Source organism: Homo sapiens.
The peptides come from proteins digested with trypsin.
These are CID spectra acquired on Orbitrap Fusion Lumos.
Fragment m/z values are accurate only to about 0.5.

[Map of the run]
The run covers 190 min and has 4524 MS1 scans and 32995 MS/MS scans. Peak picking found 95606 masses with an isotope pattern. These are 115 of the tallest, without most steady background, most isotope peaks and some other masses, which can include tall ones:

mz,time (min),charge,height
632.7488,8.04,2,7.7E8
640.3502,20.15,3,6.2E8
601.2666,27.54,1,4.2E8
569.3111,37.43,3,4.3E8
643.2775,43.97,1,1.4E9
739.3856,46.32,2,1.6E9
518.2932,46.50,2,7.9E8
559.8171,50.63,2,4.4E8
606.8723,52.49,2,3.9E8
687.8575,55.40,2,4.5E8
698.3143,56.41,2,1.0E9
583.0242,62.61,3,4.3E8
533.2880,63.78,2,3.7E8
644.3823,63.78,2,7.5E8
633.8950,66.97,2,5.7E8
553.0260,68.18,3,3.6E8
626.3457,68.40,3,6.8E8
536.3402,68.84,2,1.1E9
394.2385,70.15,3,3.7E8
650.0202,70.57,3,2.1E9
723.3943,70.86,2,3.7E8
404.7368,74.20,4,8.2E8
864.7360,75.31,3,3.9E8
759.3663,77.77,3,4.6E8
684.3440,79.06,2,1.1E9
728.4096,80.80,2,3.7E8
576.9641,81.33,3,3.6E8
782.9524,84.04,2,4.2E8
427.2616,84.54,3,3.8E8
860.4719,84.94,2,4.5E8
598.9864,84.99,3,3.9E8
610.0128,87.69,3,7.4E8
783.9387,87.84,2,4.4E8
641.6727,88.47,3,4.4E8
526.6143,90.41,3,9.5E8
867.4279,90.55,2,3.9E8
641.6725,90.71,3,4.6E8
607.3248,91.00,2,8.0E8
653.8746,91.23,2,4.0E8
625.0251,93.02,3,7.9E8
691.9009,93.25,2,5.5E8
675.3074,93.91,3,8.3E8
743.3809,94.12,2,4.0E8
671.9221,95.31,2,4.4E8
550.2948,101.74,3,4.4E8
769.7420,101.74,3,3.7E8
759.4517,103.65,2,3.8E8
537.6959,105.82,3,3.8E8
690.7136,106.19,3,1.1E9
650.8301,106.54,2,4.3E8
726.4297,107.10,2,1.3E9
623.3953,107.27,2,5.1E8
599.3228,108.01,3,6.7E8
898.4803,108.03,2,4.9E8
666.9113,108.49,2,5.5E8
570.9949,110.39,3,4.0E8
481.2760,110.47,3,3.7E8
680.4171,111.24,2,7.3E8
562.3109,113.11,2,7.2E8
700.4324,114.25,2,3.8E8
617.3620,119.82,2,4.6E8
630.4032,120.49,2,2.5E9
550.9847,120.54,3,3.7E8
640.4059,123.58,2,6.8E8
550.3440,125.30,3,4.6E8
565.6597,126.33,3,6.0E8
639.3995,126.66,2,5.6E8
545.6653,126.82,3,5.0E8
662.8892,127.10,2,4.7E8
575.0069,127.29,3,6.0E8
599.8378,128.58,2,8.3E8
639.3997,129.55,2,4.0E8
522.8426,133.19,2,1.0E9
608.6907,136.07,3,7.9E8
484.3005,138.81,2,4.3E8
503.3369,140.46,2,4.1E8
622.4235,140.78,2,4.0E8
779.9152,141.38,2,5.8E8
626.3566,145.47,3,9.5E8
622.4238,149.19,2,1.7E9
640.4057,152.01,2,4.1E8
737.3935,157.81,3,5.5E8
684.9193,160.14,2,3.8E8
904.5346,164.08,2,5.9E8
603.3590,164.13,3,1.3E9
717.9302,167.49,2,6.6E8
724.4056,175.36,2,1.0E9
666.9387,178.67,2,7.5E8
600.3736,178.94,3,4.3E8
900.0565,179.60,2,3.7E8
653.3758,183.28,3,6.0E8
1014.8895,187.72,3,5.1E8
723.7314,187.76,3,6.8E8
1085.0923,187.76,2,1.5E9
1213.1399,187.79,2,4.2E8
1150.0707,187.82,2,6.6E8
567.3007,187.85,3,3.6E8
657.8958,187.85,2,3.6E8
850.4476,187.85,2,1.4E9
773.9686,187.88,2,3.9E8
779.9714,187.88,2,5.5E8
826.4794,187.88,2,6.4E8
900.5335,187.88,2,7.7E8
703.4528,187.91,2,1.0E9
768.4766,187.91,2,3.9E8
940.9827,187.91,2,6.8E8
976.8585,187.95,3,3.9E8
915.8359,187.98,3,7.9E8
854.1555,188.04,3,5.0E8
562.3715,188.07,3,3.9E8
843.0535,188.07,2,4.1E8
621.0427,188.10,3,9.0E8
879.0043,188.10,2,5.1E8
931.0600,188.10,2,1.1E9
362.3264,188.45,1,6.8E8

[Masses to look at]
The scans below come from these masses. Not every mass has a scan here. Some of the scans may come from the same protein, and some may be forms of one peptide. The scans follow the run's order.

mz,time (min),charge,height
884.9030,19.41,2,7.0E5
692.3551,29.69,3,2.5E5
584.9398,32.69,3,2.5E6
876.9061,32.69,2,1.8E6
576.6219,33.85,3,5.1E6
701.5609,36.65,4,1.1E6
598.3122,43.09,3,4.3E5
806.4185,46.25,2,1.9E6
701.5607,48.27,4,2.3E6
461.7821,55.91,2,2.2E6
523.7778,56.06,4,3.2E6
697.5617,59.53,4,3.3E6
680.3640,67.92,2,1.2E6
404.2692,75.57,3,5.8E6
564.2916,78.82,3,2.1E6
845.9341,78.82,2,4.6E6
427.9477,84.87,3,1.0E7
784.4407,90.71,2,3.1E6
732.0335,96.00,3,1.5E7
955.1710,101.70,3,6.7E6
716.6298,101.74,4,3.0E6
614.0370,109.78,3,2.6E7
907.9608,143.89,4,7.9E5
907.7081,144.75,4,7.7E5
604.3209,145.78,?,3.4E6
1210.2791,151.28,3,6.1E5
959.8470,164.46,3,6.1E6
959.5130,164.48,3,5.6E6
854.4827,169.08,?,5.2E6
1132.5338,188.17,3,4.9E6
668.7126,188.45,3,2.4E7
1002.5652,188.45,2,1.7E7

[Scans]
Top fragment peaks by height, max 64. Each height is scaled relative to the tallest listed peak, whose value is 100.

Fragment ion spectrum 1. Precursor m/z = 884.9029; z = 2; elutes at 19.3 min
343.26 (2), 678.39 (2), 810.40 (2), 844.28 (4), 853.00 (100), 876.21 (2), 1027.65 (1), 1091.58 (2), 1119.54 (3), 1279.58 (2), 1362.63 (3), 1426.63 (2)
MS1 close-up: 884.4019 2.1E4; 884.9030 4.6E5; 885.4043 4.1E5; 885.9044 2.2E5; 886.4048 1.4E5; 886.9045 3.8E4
What it could be:
1. (+229.16)-IM(+15.99)C(+57.02)PSQEC(+57.02)QTNR (prob. 0.90)
Assigned peaks:
| m/z | ion |
|---|---|
| 343.26 | b1 |
| 678.39 | y5 |
| 1091.58 | b7 |
| 1119.54 | y9 |
| 1279.58 | y10 |
| 1362.63 | b9-17 |
| 1426.63 | y11 |

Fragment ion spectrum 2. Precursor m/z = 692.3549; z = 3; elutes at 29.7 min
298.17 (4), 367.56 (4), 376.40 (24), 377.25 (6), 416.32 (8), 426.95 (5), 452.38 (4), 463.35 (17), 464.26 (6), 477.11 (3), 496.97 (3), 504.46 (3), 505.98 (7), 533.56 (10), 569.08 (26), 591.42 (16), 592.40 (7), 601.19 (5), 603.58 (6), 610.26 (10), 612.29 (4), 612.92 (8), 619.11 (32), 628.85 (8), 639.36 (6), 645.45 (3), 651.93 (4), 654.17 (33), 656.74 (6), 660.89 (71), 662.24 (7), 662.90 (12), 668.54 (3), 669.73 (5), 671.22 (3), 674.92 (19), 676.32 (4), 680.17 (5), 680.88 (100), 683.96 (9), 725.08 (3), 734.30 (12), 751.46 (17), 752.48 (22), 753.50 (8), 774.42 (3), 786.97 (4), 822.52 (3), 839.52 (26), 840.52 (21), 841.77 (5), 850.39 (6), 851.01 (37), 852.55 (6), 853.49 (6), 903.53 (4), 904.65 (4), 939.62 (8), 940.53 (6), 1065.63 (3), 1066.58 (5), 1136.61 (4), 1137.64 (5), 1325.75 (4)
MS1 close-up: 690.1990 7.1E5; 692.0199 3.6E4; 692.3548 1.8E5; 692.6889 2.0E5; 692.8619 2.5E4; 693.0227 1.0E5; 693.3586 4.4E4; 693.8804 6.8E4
What it could be:
1. (+229.16)-GEPPAASPEASTC(+57.02)QSK(+229.16) (prob. 0.99)
Assigned peaks:
| m/z | ion |
|---|---|
| 376.40 | y1 or y4(2+) |
| 416.32 | b2 |
| 426.95 | y5(2+) |
| 463.35 | y2 |
| 464.26 | y2 13C |
| 505.98 | y7(2+) |
| 533.56 | b9(2+) |
| 569.08 | b10(2+) |
| 591.42 | y3 |
| 619.11 | y9(2+) |
| 654.17 | b12-18(2+) |
| 751.46 | y4 |
| 752.48 | b6 |
| 753.50 | b6 13C |
| 839.52 | b7 |
| 852.55 | y5 |
| 939.62 | y6 |
| 940.53 | y6 13C |
| 1065.63 | b9 |
| 1136.61 | b10 |

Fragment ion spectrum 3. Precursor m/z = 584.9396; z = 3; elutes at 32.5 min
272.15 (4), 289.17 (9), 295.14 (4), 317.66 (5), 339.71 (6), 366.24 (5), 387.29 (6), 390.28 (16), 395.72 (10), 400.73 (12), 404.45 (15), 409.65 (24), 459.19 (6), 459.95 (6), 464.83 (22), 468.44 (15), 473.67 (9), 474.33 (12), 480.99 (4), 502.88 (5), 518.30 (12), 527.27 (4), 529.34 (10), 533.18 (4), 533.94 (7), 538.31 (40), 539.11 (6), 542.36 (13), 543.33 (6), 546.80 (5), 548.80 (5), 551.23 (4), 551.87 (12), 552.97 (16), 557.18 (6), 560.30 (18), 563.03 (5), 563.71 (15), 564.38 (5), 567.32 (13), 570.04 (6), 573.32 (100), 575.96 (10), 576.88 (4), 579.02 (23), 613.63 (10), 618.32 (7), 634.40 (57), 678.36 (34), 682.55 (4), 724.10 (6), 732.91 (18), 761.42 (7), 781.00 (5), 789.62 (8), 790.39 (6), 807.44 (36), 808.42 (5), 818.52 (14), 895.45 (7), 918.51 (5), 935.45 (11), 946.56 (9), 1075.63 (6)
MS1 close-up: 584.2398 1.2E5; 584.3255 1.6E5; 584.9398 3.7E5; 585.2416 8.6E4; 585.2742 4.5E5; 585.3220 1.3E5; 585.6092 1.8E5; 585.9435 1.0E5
What it could be:
1. (+229.16)-IMC(+57.02)PSQEC(+57.02)QTNR (prob. 0.99)
Assigned peaks:
| m/z | ion |
|---|---|
| 272.15 | y2-17 |
| 289.17 | y2 |
| 339.71 | y5(2+) |
| 390.28 | y3 |
| 404.45 | y6(2+) |
| 464.83 | b6-18(2+) |
| 468.44 | y7(2+) |
| 473.67 | b6(2+) |
| 474.33 | b2 |
| 518.30 | y4 |
| 529.34 | b7-18(2+) |
| 538.31 | b7(2+) |
| 560.30 | y9(2+) |
| 579.02 | parent-18(3+) |
| 618.32 | b8(2+) |
| 634.40 | b3 |
| 678.36 | y5 |
| 682.55 | b9(2+) |
| 732.91 | b10(2+) |
| 781.00 | b11-18(2+) |
| 807.44 | y6 |
| 808.42 | y6 13C |
| 818.52 | b5 |
| 935.45 | y7 |
| 946.56 | b6 |
| 1075.63 | b7 |

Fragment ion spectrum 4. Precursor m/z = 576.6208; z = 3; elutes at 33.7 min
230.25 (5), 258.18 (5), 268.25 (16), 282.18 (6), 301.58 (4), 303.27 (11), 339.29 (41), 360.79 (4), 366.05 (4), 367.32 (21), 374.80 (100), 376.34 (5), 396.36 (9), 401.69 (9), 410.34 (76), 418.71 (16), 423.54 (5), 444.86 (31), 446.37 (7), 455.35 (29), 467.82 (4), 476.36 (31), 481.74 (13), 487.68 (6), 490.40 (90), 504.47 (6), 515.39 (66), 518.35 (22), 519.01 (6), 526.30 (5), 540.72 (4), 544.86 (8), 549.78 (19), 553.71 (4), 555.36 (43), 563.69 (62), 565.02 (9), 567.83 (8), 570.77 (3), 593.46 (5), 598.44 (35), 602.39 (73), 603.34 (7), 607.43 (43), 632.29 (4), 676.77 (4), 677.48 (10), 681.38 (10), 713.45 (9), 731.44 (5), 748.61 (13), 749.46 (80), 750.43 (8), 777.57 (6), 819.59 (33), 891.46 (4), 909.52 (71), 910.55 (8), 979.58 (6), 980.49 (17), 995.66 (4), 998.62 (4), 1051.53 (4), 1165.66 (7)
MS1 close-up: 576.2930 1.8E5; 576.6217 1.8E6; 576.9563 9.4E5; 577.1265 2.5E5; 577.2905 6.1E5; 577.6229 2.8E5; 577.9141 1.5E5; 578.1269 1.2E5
What it could be:
1. (+229.16)-HPVNAAC(+57.02)FSPDGAR (prob. 0.99)
Assigned peaks:
| m/z | ion |
|---|---|
| 303.27 | y3 |
| 339.29 | a1 |
| 367.32 | b1 |
| 374.80 | b5(2+) |
| 410.34 | b6(2+) |
| 455.35 | y8(2+) |
| 490.40 | b7(2+) |
| 515.39 | y5 |
| 526.30 | y10(2+) |
| 598.44 | b9-18(2+) |
| 602.39 | y6 |
| 603.34 | y6 13C |
| 607.43 | b9(2+) |
| 677.48 | b4 |
| 681.38 | y13(2+) |
| 713.45 | b11(2+) |
| 748.61 | b5 |
| 749.46 | y7 |
| 750.43 | y7 13C |
| 777.57 | b13(2+) |
| 819.59 | b6 |
| 891.46 | y8-18 |
| 909.52 | y8 |
| 910.55 | y8 13C |
| 979.58 | b7 |
| 980.49 | y9 |
| 1051.53 | y10 |
| 1165.66 | y11 |

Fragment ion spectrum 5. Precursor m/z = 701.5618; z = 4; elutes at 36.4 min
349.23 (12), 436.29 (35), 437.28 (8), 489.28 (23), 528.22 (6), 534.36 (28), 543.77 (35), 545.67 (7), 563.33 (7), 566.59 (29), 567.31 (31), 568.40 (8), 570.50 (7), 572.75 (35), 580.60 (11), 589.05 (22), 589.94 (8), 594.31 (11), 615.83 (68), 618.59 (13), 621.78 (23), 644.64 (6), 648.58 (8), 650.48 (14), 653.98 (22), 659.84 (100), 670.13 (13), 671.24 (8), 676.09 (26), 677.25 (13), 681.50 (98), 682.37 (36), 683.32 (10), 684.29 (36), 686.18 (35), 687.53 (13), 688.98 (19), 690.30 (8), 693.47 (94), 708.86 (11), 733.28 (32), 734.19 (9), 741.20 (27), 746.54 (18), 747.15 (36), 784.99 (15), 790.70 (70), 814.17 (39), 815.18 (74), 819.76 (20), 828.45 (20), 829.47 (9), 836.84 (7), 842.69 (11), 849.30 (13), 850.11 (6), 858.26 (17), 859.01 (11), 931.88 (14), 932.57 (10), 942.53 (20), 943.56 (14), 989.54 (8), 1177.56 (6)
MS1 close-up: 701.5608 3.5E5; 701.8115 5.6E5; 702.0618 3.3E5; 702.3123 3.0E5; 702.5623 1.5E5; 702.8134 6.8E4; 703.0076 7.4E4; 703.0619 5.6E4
What it could be:
1. (+229.16)-GPPSR(+14.02)GGHMDDGGYSM(+15.99)NFNMSSSR (prob. 0.75)
Assigned peaks:
| m/z | ion |
|---|---|
| 349.23 | y3 |
| 436.29 | y4 |
| 437.28 | y4 13C |
| 489.28 | b13(3+) |
| 545.67 | y9(2+) |
| 567.31 | y5 |
| 572.75 | b15(3+) |
| 589.05 | y10(2+) |
| 618.59 | b10(2+) |
| 676.09 | b11(2+) |
| 681.50 | y6 |
| 682.37 | y6 13C |
| 733.28 | b13(2+) |
| 784.99 | y14(2+) |
| 828.45 | y7 |
| 829.47 | y7 13C |
| 842.69 | y15(2+) |
| 858.26 | b15(2+) |
| 931.88 | b16(2+) |
| 942.53 | y8 |
| 943.56 | y8 13C |
| 989.54 | b8 |

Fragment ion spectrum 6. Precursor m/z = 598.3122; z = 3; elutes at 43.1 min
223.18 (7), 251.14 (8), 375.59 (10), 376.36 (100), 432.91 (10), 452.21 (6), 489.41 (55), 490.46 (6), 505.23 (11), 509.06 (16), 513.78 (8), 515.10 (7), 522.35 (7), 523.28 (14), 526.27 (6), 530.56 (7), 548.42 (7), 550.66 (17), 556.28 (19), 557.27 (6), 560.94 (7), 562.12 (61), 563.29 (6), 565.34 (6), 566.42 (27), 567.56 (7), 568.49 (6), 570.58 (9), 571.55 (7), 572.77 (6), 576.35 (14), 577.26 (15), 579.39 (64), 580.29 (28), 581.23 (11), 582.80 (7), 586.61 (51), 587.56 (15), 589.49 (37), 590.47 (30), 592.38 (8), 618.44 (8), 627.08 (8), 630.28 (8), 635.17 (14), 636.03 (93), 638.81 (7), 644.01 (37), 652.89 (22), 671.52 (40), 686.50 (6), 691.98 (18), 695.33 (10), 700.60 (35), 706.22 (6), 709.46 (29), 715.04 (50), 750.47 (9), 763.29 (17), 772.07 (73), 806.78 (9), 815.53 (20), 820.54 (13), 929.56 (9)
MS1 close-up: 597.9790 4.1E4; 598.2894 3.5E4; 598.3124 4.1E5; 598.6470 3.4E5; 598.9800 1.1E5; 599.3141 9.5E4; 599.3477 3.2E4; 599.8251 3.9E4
What it could be:
1. YSNSALGHVNC(+57.02)TIK(+229.16) (prob. 0.99)
Assigned peaks:
| m/z | ion |
|---|---|
| 223.18 | a2 |
| 251.14 | b2 |
| 376.36 | y1 |
| 432.91 | y5(2+) |
| 452.21 | b4 |
| 489.41 | y2 |
| 490.46 | y2 13C |
| 505.23 | b5-18 |
| 522.35 | b10(2+) |
| 523.28 | b5 |
| 550.66 | y7(2+) |
| 570.58 | y8-18(2+) |
| 579.39 | y8(2+) |
| 636.03 | y9(2+) |
| 644.01 | b12-18(2+) |
| 652.89 | b12(2+) |
| 671.52 | y10(2+) |
| 700.60 | b13-18(2+) |
| 709.46 | b13(2+) |
| 715.04 | y11(2+) |
| 750.47 | y4 |
| 772.07 | y12(2+) |
| 815.53 | y13(2+) |
| 929.56 | b9 |

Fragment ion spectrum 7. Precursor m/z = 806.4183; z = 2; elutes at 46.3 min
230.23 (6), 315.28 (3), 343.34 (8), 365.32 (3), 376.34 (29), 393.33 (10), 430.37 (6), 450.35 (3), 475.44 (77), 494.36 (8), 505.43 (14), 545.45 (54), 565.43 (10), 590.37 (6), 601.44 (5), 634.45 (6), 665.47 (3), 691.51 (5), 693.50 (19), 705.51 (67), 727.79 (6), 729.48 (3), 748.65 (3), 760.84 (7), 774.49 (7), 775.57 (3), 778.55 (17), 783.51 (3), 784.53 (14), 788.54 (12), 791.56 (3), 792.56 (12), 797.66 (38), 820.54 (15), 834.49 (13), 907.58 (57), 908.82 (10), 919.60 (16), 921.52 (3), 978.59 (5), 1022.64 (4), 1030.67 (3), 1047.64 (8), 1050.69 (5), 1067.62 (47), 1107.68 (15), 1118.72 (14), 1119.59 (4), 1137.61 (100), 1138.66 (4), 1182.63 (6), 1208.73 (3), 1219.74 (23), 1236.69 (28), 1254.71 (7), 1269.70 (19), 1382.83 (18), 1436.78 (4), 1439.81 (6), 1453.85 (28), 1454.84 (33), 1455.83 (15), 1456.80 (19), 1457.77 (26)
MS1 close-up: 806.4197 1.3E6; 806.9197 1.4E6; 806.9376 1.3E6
What it could be:
1. (+229.16)-LSDC(+57.02)ESTDVK(+229.16) (prob. 0.99)
Assigned peaks:
| m/z | ion |
|---|---|
| 315.28 | a1 |
| 343.34 | b1 |
| 376.34 | y1 |
| 430.37 | b2 |
| 475.44 | y2 |
| 545.45 | b3 |
| 590.37 | y3 |
| 691.51 | y4 |
| 705.51 | b4 |
| 778.55 | y5 |
| 797.66 | parent-18(2+) |
| 834.49 | b5 |
| 907.58 | y6 |
| 921.52 | b6 |
| 1022.64 | b7 |
| 1050.69 | y7-17 |
| 1067.62 | y7 |
| 1137.61 | b8 |
| 1138.66 | b8 13C |
| 1182.63 | y8 |
| 1208.73 | a9 |
| 1236.69 | b9 |
| 1269.70 | y9 |

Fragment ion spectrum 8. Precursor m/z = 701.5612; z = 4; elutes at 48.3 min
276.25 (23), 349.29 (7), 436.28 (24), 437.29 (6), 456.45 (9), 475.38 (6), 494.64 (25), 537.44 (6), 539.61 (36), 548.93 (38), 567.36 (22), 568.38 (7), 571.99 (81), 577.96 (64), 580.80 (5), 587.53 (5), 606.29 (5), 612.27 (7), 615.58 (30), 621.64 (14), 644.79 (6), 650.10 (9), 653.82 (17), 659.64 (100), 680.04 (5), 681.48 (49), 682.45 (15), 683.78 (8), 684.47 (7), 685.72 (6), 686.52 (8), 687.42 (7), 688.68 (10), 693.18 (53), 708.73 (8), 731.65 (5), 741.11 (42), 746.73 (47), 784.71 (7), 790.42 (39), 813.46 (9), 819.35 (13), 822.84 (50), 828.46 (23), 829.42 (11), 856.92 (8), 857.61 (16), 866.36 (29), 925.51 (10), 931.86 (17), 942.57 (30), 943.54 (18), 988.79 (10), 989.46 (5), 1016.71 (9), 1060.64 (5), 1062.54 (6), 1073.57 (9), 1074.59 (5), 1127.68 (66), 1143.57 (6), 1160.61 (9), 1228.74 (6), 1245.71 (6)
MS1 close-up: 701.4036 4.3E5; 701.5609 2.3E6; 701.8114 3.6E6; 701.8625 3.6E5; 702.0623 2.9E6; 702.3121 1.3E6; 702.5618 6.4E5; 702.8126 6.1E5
What it could be:
1. (+229.16)-GPPSR(+14.02)GGHM(+15.99)DDGGYSMNFNMSSSR (prob. 0.75)
Assigned peaks:
| m/z | ion |
|---|---|
| 349.29 | y3 |
| 436.28 | y4 |
| 437.29 | y4 13C |
| 494.64 | b13(3+) |
| 537.44 | y9(2+) |
| 548.93 | b14(3+) |
| 567.36 | y5 |
| 577.96 | b15(3+) |
| 580.80 | y10(2+) |
| 621.64 | b16(3+) |
| 659.64 | b17(3+) |
| 681.48 | y6 |
| 682.45 | y6 13C |
| 741.11 | b13(2+) |
| 790.42 | b20(3+) |
| 819.35 | b21(3+) |
| 822.84 | b14(2+) |
| 828.46 | y7 |
| 829.42 | y7 13C |
| 856.92 | b15-18(2+) |
| 866.36 | b15(2+) |
| 925.51 | y8-17 |
| 931.86 | b16(2+) |
| 942.57 | y8 |
| 943.54 | y8 13C |
| 988.79 | b17(2+) |
| 1073.57 | y9 |
| 1074.59 | y9 13C |
| 1143.57 | y10-17 |
| 1160.61 | y10 |

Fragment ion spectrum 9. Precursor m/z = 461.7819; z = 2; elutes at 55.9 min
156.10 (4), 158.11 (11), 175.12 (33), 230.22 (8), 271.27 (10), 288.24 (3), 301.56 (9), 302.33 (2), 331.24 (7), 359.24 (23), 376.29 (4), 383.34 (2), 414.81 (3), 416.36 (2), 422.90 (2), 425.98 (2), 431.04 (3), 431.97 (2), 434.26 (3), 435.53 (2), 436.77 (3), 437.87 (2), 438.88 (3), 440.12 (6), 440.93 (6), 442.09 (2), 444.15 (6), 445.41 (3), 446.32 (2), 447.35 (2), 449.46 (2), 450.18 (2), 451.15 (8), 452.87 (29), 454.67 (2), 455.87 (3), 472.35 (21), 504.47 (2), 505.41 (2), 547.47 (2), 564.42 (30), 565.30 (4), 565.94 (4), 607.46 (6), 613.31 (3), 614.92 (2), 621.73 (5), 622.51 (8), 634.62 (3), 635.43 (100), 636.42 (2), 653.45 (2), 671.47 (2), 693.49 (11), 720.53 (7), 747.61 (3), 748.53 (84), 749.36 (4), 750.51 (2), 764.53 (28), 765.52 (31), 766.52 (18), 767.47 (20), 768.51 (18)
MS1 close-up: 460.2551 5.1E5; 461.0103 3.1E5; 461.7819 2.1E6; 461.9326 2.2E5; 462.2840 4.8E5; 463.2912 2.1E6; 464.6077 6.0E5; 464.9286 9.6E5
What it could be: unassigned

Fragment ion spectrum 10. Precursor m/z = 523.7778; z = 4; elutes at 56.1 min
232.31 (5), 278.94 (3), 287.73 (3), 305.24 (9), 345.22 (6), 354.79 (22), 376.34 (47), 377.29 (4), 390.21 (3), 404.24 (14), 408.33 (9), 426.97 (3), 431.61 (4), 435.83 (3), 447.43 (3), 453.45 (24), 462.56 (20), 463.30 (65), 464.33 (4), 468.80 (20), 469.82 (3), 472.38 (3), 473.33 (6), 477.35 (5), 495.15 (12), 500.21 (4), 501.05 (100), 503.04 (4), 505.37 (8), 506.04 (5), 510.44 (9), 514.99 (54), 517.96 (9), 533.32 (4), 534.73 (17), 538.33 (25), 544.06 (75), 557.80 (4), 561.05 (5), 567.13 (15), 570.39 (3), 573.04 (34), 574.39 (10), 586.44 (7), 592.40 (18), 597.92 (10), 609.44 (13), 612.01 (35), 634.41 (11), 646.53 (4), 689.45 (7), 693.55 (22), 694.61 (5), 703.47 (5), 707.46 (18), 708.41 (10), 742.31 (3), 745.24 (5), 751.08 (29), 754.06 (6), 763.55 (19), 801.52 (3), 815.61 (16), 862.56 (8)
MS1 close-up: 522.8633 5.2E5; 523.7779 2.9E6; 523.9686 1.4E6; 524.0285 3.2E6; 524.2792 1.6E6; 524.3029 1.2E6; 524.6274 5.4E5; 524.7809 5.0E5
What it could be:
1. (+229.16)-GVSLTNHHFYDESK(+229.16) (prob. 0.99)
Assigned peaks:
| m/z | ion |
|---|---|
| 376.34 | y1 |
| 377.29 | y1 13C |
| 463.30 | y2 |
| 464.33 | y2 13C |
| 473.33 | b3 |
| 501.05 | b11(3+) |
| 538.33 | b8(2+) |
| 544.06 | b12(3+) |
| 573.04 | b13(3+) |
| 574.39 | y3-18 |
| 586.44 | b4 |
| 592.40 | y3 |
| 612.01 | b9(2+) |
| 646.53 | y8(2+) |
| 689.45 | y4-18 |
| 693.55 | b10(2+) |
| 703.47 | y9(2+) |
| 707.46 | y4 |
| 708.41 | y4 13C |
| 751.08 | b11(2+) |
| 754.06 | y10(2+) |
| 801.52 | b6 |
| 815.61 | b12(2+) |

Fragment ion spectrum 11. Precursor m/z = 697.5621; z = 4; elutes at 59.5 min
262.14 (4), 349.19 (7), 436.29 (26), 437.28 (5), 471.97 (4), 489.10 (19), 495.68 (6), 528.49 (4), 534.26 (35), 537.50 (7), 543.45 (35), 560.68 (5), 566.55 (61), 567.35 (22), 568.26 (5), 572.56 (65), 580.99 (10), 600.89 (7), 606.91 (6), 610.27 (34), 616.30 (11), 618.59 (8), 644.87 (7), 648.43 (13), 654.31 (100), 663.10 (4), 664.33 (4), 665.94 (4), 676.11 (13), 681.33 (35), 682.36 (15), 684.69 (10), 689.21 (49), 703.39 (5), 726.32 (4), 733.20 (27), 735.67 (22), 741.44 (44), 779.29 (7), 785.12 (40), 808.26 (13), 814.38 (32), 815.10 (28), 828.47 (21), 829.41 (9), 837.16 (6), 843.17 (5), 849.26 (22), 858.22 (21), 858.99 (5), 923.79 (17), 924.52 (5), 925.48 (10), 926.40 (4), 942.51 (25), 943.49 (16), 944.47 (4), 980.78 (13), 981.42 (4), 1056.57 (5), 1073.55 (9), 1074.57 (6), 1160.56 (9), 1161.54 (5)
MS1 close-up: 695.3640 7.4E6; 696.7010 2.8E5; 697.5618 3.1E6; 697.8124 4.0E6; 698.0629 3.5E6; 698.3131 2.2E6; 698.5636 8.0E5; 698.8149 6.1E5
What it could be: no confident match

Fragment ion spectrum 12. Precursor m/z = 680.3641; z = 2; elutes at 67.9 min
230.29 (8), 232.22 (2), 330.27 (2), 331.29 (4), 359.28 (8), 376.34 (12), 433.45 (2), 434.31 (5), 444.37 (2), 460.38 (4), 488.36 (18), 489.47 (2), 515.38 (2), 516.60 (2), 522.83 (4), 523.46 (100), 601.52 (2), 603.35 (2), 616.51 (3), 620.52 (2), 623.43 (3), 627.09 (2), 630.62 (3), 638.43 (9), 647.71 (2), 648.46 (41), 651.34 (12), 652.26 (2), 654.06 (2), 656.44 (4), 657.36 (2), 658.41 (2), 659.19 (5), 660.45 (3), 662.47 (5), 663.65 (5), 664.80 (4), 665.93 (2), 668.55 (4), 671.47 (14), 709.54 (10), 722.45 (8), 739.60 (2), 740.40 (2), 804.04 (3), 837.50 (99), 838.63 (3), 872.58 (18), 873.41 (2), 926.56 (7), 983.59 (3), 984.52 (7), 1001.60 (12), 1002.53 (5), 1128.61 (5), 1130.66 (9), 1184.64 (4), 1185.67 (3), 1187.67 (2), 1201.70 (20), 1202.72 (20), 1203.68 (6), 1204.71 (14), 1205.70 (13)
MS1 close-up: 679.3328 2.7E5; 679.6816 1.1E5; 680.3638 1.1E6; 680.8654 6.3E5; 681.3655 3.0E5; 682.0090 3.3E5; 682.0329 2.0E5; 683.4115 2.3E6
What it could be:
1. (+229.16)-EEYADFK(+229.16) (prob. 0.99)
Assigned peaks:
| m/z | ion |
|---|---|
| 331.29 | a1 |
| 359.28 | b1 |
| 376.34 | y1 |
| 460.38 | a2 |
| 488.36 | b2 |
| 489.47 | b2 13C |
| 523.46 | y2 |
| 623.43 | a3 |
| 638.43 | y3 |
| 651.34 | b3 |
| 652.26 | b3 13C |
| 671.47 | parent-18(2+) |
| 709.54 | y4 |
| 722.45 | b4 |
| 837.50 | b5 |
| 838.63 | b5 13C |
| 872.58 | y5 |
| 873.41 | y5 13C |
| 983.59 | y6-18 |
| 1001.60 | y6 |
| 1002.53 | y6 13C |

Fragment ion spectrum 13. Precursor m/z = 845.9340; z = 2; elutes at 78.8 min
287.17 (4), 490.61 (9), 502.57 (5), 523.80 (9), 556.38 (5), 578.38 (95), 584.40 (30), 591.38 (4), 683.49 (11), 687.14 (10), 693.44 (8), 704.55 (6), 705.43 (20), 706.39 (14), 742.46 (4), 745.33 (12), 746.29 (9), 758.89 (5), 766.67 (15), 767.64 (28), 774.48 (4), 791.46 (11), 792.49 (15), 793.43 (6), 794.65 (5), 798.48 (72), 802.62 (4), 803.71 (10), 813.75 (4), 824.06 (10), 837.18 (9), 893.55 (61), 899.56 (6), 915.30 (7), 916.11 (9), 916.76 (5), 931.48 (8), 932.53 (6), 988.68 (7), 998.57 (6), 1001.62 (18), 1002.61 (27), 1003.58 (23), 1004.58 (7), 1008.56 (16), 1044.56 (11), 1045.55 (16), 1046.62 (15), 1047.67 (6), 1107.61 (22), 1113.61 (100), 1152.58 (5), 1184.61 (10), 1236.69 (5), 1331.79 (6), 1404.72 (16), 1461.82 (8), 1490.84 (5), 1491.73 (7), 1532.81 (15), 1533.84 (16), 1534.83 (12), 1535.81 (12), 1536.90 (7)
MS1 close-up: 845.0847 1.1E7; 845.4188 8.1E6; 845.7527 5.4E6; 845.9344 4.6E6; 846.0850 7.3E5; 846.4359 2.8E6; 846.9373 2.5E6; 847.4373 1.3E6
What it could be:
1. (+229.16)-GPAEVDTVDAFQGR (prob. 0.99)
Assigned peaks:
| m/z | ion |
|---|---|
| 287.17 | b1 |
| 556.38 | a4 |
| 578.38 | y5 |
| 584.40 | b4 |
| 683.49 | b5 |
| 693.44 | y6 |
| 774.48 | y7-18 |
| 792.49 | y7 |
| 793.43 | y7 13C |
| 798.48 | b6 |
| 837.18 | parent-18(2+) |
| 893.55 | y8 |
| 899.56 | b7 |
| 998.57 | b8 |
| 1008.56 | y9 |
| 1107.61 | y10 |
| 1113.61 | b9 |
| 1184.61 | b10 |
| 1236.69 | y11 |
| 1331.79 | b11 |
| 1404.72 | y13 |

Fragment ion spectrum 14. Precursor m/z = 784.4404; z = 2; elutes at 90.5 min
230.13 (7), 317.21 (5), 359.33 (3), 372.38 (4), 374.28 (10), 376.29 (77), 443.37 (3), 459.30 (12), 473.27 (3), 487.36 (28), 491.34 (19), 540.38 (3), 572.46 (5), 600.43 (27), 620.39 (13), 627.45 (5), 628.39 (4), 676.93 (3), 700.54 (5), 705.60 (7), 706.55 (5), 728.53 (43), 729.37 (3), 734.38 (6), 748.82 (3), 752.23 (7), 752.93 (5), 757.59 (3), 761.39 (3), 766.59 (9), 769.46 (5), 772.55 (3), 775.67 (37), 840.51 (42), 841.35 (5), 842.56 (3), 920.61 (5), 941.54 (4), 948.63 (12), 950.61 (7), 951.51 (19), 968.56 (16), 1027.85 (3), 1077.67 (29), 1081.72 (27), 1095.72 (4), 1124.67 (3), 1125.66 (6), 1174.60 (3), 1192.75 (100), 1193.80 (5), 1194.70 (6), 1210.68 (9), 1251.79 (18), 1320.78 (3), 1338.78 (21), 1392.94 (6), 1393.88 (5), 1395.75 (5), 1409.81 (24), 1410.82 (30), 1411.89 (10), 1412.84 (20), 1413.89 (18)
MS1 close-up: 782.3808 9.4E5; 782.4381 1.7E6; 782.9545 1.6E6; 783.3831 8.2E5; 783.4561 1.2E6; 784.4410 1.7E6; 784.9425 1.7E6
What it could be:
1. (+229.16)-SGLLQGYEDK(+229.16) (prob. 0.99)
Assigned peaks:
| m/z | ion |
|---|---|
| 317.21 | b1 |
| 359.33 | y1-17 |
| 374.28 | b2 |
| 376.29 | y1 |
| 459.30 | a3 |
| 473.27 | y2-18 |
| 487.36 | b3 |
| 491.34 | y2 |
| 572.46 | a4 |
| 600.43 | b4 |
| 620.39 | y3 |
| 700.54 | a5 |
| 728.53 | b5 |
| 729.37 | b5 13C |
| 757.59 | a6 |
| 775.67 | parent-18(2+) |
| 840.51 | y5 |
| 841.35 | y5 13C |
| 920.61 | a7 |
| 948.63 | b7 |
| 950.61 | y6-18 |
| 951.51 | y6-17 |
| 968.56 | y6 |
| 1077.67 | b8 |
| 1081.72 | y7 |
| 1174.60 | b9-18 |
| 1192.75 | b9 |
| 1193.80 | b9 13C |
| 1194.70 | y8 |
| 1251.79 | y9 |

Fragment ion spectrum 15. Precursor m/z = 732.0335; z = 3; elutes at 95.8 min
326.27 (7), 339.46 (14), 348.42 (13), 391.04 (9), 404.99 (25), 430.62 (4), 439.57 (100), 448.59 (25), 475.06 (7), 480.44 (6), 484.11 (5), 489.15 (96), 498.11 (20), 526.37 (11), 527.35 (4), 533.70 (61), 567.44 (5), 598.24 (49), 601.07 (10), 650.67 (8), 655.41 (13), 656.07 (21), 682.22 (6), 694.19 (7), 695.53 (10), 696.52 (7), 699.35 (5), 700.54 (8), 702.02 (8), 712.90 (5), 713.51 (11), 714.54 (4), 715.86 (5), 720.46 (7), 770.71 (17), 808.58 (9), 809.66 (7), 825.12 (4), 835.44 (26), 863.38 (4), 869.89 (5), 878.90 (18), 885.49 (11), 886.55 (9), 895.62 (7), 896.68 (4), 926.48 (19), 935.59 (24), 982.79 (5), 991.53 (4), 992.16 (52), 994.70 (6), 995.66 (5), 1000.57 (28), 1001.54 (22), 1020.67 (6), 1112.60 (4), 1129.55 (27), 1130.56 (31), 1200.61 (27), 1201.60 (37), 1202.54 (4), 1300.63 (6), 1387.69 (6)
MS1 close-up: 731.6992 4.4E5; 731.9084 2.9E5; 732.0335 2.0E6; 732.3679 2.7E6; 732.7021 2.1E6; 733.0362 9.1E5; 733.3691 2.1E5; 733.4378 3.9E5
What it could be:
1. (+229.16)-HISQISVAEDDDESLLGH (prob. 0.99)
Assigned peaks:
| m/z | ion |
|---|---|
| 326.27 | y3 |
| 339.46 | b4-18(2+) or a1 |
| 348.42 | b4(2+) |
| 404.99 | b5(2+) |
| 439.57 | y4 or b6-18(2+) |
| 448.59 | b6(2+) |
| 480.44 | b2 |
| 498.11 | b7(2+) |
| 526.37 | y5 |
| 527.35 | y5 13C |
| 533.70 | b8(2+) |
| 567.44 | b3 |
| 598.24 | b9(2+) |
| 601.07 | y11(2+) |
| 650.67 | y12(2+) |
| 655.41 | y6 |
| 694.19 | y13(2+) |
| 695.53 | b4 |
| 712.90 | b11(2+) |
| 770.71 | b12(2+) |
| 808.58 | b5 |
| 878.90 | b14(2+) |
| 885.49 | y8 |
| 895.62 | b6 |
| 896.68 | b6 13C |
| 991.53 | b16(2+) |
| 994.70 | b7 |
| 1000.57 | y9 |
| 1001.54 | y9 13C |
| 1129.55 | y10 |
| 1200.61 | y11 |

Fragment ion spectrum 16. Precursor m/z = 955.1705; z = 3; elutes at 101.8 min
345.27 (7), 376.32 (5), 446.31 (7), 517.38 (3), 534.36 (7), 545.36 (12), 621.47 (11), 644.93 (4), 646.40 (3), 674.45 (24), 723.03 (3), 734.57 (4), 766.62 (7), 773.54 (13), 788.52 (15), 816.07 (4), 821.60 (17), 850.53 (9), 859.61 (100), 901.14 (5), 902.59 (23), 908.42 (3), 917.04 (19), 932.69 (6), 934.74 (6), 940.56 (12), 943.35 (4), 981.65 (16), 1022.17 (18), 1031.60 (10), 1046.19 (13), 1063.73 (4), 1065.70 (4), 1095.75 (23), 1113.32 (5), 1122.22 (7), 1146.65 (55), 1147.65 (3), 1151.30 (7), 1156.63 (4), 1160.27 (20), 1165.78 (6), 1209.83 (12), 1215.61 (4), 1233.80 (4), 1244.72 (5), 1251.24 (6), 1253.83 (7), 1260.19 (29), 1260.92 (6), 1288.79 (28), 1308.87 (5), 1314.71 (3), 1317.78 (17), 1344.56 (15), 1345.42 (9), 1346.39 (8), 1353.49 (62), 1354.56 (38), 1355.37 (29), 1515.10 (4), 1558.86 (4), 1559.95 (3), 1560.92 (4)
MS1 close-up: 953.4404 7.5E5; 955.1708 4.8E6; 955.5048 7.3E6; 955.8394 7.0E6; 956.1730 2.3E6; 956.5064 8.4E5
What it could be:
1. (+229.16)-DTVEVEEDSVSRPQLESLSGTK(+229.16) (prob. 0.99)
Assigned peaks:
| m/z | ion |
|---|---|
| 345.27 | b1 |
| 376.32 | y1 |
| 446.31 | b2 |
| 534.36 | y3 |
| 545.36 | b3 |
| 621.47 | y4 |
| 644.93 | y10(2+) |
| 674.45 | b4 |
| 723.03 | y11(2+) |
| 734.57 | y5 |
| 766.62 | y12(2+) |
| 773.54 | b5 |
| 788.52 | b12(2+) |
| 816.07 | y13(2+) |
| 821.60 | y6 |
| 850.53 | y14-18(2+) |
| 859.61 | y14(2+) |
| 901.14 | b14(2+) |
| 902.59 | b6 |
| 917.04 | y15(2+) |
| 932.69 | y7-18 |
| 981.65 | y16(2+) |
| 1022.17 | b16(2+) |
| 1031.60 | b7 |
| 1046.19 | y17(2+) |
| 1063.73 | y8 |
| 1065.70 | b17(2+) |
| 1095.75 | y18(2+) |
| 1113.32 | b18-18(2+) |
| 1122.22 | b18(2+) |
| 1146.65 | b8 |
| 1147.65 | b8 13C |
| 1151.30 | y19-18(2+) |
| 1156.63 | b19-18(2+) |
| 1160.27 | y19(2+) |
| 1165.78 | b19(2+) |
| 1209.83 | y20(2+) |
| 1215.61 | b9-18 |
| 1233.80 | b9 |
| 1244.72 | b21(2+) |
| 1251.24 | y21-18(2+) |
| 1260.19 | y21(2+) |
| 1288.79 | y10 |
| 1314.71 | b10-18 |
| 1558.86 | b12-17 |
| 1559.95 | b12-17 13C |

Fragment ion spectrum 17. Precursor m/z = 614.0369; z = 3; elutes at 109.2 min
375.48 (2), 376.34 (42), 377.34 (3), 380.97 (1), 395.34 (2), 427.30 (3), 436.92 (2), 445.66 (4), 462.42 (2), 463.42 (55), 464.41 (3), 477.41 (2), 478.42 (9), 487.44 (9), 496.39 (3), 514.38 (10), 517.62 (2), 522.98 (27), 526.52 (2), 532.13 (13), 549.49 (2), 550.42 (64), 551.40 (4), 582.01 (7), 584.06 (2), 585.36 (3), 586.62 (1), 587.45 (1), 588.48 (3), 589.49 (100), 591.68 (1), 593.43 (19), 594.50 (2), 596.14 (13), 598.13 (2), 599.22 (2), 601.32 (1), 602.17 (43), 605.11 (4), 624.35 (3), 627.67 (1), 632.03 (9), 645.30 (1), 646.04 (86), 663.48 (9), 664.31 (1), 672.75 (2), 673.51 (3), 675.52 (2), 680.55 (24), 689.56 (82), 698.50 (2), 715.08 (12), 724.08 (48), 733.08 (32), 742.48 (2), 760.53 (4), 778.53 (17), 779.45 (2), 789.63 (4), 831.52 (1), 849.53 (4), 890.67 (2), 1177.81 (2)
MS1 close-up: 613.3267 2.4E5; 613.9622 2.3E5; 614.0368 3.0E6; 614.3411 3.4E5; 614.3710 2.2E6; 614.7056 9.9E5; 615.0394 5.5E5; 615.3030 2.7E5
What it could be:
1. (+229.16)-HLLPVTTADLSSK(+229.16) (prob. 0.99)
Assigned peaks:
| m/z | ion |
|---|---|
| 376.34 | y1 |
| 377.34 | y1 13C |
| 436.92 | b6-18(2+) |
| 463.42 | y2 |
| 464.41 | y2 13C |
| 487.44 | b7-18(2+) |
| 496.39 | b7(2+) |
| 522.98 | b8-18(2+) |
| 532.13 | b8(2+) |
| 550.42 | y3 |
| 551.40 | y3 13C |
| 589.49 | b9(2+) |
| 593.43 | b3 |
| 594.50 | b3 13C |
| 624.35 | y10(2+) |
| 646.04 | b10(2+) |
| 663.48 | y4 |
| 664.31 | y4 13C |
| 680.55 | b11-18(2+) |
| 689.56 | b11(2+) |
| 724.08 | b12-18(2+) |
| 733.08 | b12(2+) |
| 760.53 | y5-18 |
| 778.53 | y5 |
| 779.45 | y5 13C |
| 789.63 | b5 |
| 849.53 | y6 |
| 890.67 | b6 |
| 1177.81 | b9 |

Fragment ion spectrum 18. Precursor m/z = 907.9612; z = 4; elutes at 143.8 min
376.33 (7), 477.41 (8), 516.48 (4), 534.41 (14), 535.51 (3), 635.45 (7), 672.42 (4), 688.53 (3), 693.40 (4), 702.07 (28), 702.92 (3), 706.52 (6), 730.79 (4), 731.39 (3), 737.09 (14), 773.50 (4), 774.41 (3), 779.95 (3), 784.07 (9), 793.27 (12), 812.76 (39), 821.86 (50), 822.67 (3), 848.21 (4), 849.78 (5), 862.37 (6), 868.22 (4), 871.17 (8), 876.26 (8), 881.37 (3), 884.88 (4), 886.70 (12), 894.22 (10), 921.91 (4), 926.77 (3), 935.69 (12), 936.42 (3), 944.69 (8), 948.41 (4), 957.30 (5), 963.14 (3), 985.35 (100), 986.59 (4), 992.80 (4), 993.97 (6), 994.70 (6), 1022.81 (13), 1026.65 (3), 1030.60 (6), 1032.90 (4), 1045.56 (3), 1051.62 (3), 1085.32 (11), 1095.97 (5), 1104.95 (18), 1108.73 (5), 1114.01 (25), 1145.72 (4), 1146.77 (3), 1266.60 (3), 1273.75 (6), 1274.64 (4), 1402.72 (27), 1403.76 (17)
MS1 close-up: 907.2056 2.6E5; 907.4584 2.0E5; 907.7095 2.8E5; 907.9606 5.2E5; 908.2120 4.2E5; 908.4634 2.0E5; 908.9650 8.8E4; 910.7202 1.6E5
What it could be:
1. (+229.16)-VIETTEQDQEPSEATVGN(+0.98)GEVTLTYATGTK(+229.16) via the M+1 peak (prob. 0.90)
Assigned peaks:
| m/z | ion |
|---|---|
| 376.33 | y1 |
| 477.41 | y2 |
| 534.41 | y3 |
| 535.51 | y3 13C |
| 635.45 | y4 |
| 672.42 | b4 |
| 688.53 | y5-18 |
| 702.07 | b10(2+) |
| 706.52 | y5 |
| 773.50 | b5 |
| 793.27 | y13(2+) |
| 821.86 | y14(2+) |
| 871.17 | y15(2+) |
| 894.22 | b14(2+) |
| 935.69 | b15-18(2+) |
| 944.69 | b15(2+) |
| 985.35 | b16-18(2+) |
| 1022.81 | b17(2+) |
| 1030.60 | b7 |
| 1108.73 | b19(2+) |
| 1114.01 | y20(2+) |
| 1145.72 | b8 |
| 1146.77 | b8 13C |
| 1273.75 | b9 |
| 1274.64 | b9 13C |
| 1402.72 | b10 |
| 1403.76 | b10 13C |

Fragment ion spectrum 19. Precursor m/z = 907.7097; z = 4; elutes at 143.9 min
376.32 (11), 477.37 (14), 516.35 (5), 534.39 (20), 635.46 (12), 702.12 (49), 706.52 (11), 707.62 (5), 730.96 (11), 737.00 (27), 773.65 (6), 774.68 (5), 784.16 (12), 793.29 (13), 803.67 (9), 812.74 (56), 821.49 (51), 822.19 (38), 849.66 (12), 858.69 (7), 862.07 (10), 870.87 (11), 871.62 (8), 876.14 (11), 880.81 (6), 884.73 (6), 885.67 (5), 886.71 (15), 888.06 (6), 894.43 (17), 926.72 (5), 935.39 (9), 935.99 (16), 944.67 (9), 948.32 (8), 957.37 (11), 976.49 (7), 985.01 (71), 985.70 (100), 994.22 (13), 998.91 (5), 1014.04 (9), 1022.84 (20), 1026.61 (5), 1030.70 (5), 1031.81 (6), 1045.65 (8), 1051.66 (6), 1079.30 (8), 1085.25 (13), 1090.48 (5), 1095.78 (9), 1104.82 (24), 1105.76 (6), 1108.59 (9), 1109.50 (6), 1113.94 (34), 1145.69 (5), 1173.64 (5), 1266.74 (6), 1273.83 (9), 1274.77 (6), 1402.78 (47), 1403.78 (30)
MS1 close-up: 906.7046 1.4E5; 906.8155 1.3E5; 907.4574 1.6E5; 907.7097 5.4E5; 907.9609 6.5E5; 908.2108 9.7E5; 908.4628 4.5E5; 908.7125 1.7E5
What it could be:
1. (+229.16)-VIETTEQDQEPSEATVGN(+0.98)GEVTLTYATGTK(+229.16) (prob. 0.65)
Assigned peaks:
| m/z | ion |
|---|---|
| 376.32 | y1 |
| 477.37 | y2 |
| 516.35 | y3-18 |
| 534.39 | y3 |
| 635.46 | y4 |
| 702.12 | b10(2+) |
| 706.52 | y5 |
| 707.62 | y5 13C |
| 773.65 | b5 |
| 821.49 | y14(2+) |
| 862.07 | y15-18(2+) |
| 870.87 | y15(2+) |
| 944.67 | b15(2+) |
| 957.37 | y17(2+) |
| 985.01 | b16-18(2+) |
| 994.22 | b16(2+) |
| 1022.84 | b17(2+) |
| 1030.70 | b7 |
| 1104.82 | y20-18(2+) |
| 1108.59 | b19(2+) |
| 1113.94 | y20(2+) |
| 1145.69 | b8 |
| 1266.74 | y10-17 |
| 1402.78 | b10 |
| 1403.78 | b10 13C |

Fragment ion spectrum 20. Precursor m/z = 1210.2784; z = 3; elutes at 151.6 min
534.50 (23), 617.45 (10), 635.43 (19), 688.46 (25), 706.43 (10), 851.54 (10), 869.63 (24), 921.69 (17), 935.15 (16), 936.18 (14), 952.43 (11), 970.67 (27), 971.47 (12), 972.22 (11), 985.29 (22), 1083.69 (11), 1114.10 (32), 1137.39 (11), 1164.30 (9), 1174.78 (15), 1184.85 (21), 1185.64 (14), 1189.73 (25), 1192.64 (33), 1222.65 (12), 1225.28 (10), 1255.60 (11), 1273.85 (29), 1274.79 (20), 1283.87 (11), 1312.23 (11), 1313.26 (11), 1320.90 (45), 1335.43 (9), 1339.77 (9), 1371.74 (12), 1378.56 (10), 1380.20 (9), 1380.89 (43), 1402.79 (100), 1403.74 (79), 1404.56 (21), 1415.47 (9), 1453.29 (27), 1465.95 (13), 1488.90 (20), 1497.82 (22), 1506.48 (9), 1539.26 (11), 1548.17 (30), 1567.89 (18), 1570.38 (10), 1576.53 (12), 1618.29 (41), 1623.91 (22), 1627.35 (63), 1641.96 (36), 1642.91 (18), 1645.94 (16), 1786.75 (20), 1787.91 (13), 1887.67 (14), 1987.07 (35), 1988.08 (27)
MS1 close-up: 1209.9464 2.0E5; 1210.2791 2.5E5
What it could be:
1. (+229.16)-VIETTEQDQEPSEATVGN(+0.98)GEVTLTYATGTK(+229.16) via the M+1 peak (prob. 0.90)
Assigned peaks:
| m/z | ion |
|---|---|
| 534.50 | y3 |
| 617.45 | y4-18 |
| 635.43 | y4 |
| 688.46 | y5-18 |
| 706.43 | y5 |
| 851.54 | y6-18 |
| 869.63 | y6 |
| 921.69 | y16(2+) |
| 970.67 | y7 |
| 985.29 | b16-18(2+) |
| 1083.69 | y8 |
| 1164.30 | b20-18(2+) |
| 1184.85 | y9 |
| 1222.65 | b21(2+) |
| 1273.85 | b9 |
| 1274.79 | b9 13C |
| 1283.87 | y10 |
| 1320.90 | b23-18(2+) |
| 1380.20 | b24(2+) |
| 1402.79 | b10 |
| 1403.74 | b10 13C |
| 1548.17 | b27(2+) |
| 1576.53 | b28(2+) |
| 1623.91 | y14-18 |
| 1641.96 | y14 |
| 1642.91 | y14 13C |
| 1987.07 | b16 |
| 1988.08 | b16 13C |

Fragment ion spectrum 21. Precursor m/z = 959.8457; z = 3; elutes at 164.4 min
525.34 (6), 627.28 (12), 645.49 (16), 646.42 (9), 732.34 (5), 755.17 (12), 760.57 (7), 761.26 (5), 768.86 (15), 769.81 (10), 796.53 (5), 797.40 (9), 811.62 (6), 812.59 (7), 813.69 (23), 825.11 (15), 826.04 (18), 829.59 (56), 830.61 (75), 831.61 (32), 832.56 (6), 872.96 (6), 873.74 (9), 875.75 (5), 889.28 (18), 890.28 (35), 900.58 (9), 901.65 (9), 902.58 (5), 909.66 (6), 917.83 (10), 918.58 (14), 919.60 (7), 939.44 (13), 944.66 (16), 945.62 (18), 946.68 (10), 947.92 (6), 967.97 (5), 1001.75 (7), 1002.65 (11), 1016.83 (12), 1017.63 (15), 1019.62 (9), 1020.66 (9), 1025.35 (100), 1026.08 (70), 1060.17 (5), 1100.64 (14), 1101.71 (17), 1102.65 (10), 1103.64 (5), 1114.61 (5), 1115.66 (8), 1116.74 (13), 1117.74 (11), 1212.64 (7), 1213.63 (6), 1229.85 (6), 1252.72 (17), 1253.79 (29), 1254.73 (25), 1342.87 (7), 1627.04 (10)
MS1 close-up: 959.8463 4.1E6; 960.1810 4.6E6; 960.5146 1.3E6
What it could be:
1. (+229.16)-ASLEEIENHPWLQ(+0.98)GVDPSPATK(+229.16) (prob. 0.70)
2. (+229.16)-ASLEEIEN(+0.98)HPWLQGVDPSPATK(+229.16) (prob. 0.10)
3. (+229.16)-ASLEEIENHPWLQGVDPSPATK(+229.16) via the M+1 peak (prob. 0.05)
Assigned peaks under the best match:
| m/z | ion |
|---|---|
| 645.49 | y4 |
| 646.42 | y4 13C |
| 768.86 | b11(2+) |
| 811.62 | y6-18 |
| 812.59 | y6-17 |
| 813.69 | y13(2+) |
| 825.11 | b12(2+) |
| 829.59 | y6 |
| 939.44 | y15(2+) |
| 944.66 | y7 |
| 1001.75 | b7 |
| 1025.35 | b16(2+) |
| 1060.17 | y17(2+) |
| 1100.64 | y9 |
| 1115.66 | b8 |
| 1212.64 | y10-17 |
| 1213.63 | y10-17 13C |
| 1229.85 | y10 |
| 1252.72 | b9 |
| 1342.87 | y11 |

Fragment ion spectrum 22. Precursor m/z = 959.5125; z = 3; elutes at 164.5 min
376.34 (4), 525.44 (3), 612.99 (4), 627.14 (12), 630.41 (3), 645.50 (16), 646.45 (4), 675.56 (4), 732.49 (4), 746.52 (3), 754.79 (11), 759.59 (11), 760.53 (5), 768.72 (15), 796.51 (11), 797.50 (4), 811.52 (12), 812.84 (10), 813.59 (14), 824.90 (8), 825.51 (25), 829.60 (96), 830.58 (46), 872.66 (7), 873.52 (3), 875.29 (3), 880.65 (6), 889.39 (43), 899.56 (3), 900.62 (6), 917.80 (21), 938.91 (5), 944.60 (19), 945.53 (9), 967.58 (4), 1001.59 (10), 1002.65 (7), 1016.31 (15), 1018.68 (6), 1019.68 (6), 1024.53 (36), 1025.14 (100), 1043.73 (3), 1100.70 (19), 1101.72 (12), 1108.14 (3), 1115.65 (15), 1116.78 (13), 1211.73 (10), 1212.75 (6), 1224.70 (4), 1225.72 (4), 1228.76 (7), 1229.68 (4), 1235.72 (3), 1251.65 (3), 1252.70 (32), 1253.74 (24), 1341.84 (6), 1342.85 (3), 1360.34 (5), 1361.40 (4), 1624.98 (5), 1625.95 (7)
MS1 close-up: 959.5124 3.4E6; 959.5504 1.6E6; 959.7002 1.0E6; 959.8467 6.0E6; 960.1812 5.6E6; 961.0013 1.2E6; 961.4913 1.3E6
What it could be:
1. (+229.16)-ASLEEIENHPWLQGVDPSPATK(+229.16) (prob. 0.99)
Assigned peaks:
| m/z | ion |
|---|---|
| 376.34 | y1 |
| 627.14 | b9(2+) |
| 630.41 | b4 |
| 645.50 | y4 |
| 646.45 | y4 13C |
| 675.56 | b10(2+) |
| 732.49 | y5 |
| 759.59 | b11-18(2+) or b5 |
| 768.72 | b11(2+) |
| 811.52 | y6-18 |
| 812.84 | y13(2+) |
| 829.60 | y6 |
| 830.58 | y6 13C |
| 889.39 | b13(2+) |
| 917.80 | b14(2+) |
| 944.60 | y7 |
| 945.53 | y7 13C |
| 1001.59 | b7 |
| 1002.65 | b7 13C |
| 1024.53 | b16(2+) |
| 1043.73 | y8 |
| 1100.70 | y9 |
| 1101.72 | y9 13C |
| 1115.65 | b8 |
| 1211.73 | y10-17 |
| 1212.75 | y10-17 13C |
| 1224.70 | a9 |
| 1228.76 | y10 |
| 1229.68 | y10 13C |
| 1235.72 | b9-17 |
| 1252.70 | b9 |
| 1253.74 | b9 13C |
| 1341.84 | y11 |
| 1342.85 | y11 13C |
| 1624.98 | y13 |

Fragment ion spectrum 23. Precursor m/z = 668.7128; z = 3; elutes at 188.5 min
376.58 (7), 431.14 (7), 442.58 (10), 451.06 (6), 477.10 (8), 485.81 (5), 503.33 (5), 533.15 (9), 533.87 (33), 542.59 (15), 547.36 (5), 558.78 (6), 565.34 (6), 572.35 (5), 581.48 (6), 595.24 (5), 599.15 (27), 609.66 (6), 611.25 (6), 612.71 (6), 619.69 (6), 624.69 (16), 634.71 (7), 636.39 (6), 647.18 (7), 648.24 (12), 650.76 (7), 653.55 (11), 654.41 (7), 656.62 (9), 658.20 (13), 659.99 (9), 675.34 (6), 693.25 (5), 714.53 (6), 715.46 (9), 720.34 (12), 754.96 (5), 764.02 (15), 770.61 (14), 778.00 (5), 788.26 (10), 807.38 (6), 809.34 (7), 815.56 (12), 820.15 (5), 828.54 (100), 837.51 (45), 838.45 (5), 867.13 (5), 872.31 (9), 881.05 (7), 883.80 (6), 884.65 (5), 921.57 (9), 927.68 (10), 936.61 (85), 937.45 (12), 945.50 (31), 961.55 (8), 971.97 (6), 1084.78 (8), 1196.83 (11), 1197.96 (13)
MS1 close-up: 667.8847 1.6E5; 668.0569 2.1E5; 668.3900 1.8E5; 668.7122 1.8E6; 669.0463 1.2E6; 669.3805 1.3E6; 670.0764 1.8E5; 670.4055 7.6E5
What it could be:
1. (+229.16)-VLQTVLSLIQNSFSEP (prob. 0.90)
Assigned peaks:
| m/z | ion |
|---|---|
| 442.58 | b2 or b6(2+) |
| 542.59 | b8(2+) or a3 |
| 599.15 | b9(2+) |
| 653.55 | b4-18 |
| 720.34 | b11(2+) |
| 770.61 | b5 |
| 883.80 | b6 |
| 921.57 | y8 |
| 945.50 | b15(2+) |
| 1196.83 | b9 |

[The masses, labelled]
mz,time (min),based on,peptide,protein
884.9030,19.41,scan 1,(+229.16)-IM(+15.99)C(+57.02)PSQEC(+57.02)QTNR,MCM7
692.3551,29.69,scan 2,(+229.16)-GEPPAASPEASTC(+57.02)QSK(+229.16),SETX
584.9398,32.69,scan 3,(+229.16)-IMC(+57.02)PSQEC(+57.02)QTNR,MCM7
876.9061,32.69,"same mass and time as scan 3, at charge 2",(+229.16)-IMC(+57.02)PSQEC(+57.02)QTNR,MCM7
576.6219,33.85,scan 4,(+229.16)-HPVNAAC(+57.02)FSPDGAR,DDB2
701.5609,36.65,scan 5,(+229.16)-GPPSR(+14.02)GGHMDDGGYSM(+15.99)NFNMSSSR (uncertain),"RBMXL1 (or a close relative), if the peptide is right"
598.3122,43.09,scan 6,YSNSALGHVNC(+57.02)TIK(+229.16),RTN4
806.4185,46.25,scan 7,(+229.16)-LSDC(+57.02)ESTDVK(+229.16),SETX
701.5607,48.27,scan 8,(+229.16)-GPPSR(+14.02)GGHM(+15.99)DDGGYSMNFNMSSSR (uncertain),"RBMXL1 (or a close relative), if the peptide is right"
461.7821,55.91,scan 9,unassigned,-
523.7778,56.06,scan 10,(+229.16)-GVSLTNHHFYDESK(+229.16),PRKCSH
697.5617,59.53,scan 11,unassigned,-
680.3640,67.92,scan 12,(+229.16)-EEYADFK(+229.16),RTN4
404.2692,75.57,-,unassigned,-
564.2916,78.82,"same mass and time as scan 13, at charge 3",(+229.16)-GPAEVDTVDAFQGR,SETX
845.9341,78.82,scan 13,(+229.16)-GPAEVDTVDAFQGR,SETX
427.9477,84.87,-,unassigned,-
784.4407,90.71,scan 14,(+229.16)-SGLLQGYEDK(+229.16),ANKRD50
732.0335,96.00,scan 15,(+229.16)-HISQISVAEDDDESLLGH,HINT1
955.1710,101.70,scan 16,(+229.16)-DTVEVEEDSVSRPQLESLSGTK(+229.16),SETX
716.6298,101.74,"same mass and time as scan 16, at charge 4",(+229.16)-DTVEVEEDSVSRPQLESLSGTK(+229.16),SETX
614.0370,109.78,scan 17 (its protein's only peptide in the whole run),(+229.16)-HLLPVTTADLSSK(+229.16),SLC35E1 (rests on one peptide)
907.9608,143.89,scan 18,(+229.16)-VIETTEQDQEPSEATVGN(+0.98)GEVTLTYATGTK(+229.16) via the M+1 peak,NFKB1
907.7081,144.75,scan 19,(+229.16)-VIETTEQDQEPSEATVGN(+0.98)GEVTLTYATGTK(+229.16) (uncertain),"NFKB1, if the peptide is right"
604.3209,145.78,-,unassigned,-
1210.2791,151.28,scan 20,(+229.16)-VIETTEQDQEPSEATVGN(+0.98)GEVTLTYATGTK(+229.16) via the M+1 peak,NFKB1
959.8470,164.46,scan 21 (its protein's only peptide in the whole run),(+229.16)-ASLEEIENHPWLQ(+0.98)GVDPSPATK(+229.16) (uncertain),SNRK (rests on one peptide)
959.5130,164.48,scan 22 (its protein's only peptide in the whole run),(+229.16)-ASLEEIENHPWLQGVDPSPATK(+229.16),SNRK (rests on one peptide)
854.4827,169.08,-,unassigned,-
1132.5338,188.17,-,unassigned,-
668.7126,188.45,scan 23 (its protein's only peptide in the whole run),(+229.16)-VLQTVLSLIQNSFSEP,CMPK2 (rests on one peptide)
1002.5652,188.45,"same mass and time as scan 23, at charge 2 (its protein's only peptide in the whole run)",(+229.16)-VLQTVLSLIQNSFSEP,CMPK2 (rests on one peptide)

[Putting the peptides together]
- Scans 2, 7, 13 and 16: 4 peptides of Probable helicase senataxin (SETX, Q7Z333). These scans cover residues 1365-1374, 1527-1548, 2367-2380 and 2606-2621 of its 2677 residues.
- Scans 6 and 12: 2 peptides of Reticulon-4 (RTN4, Q9NQC3). These scans cover residues 382-388 and 1091-1104 of its 1192 residues.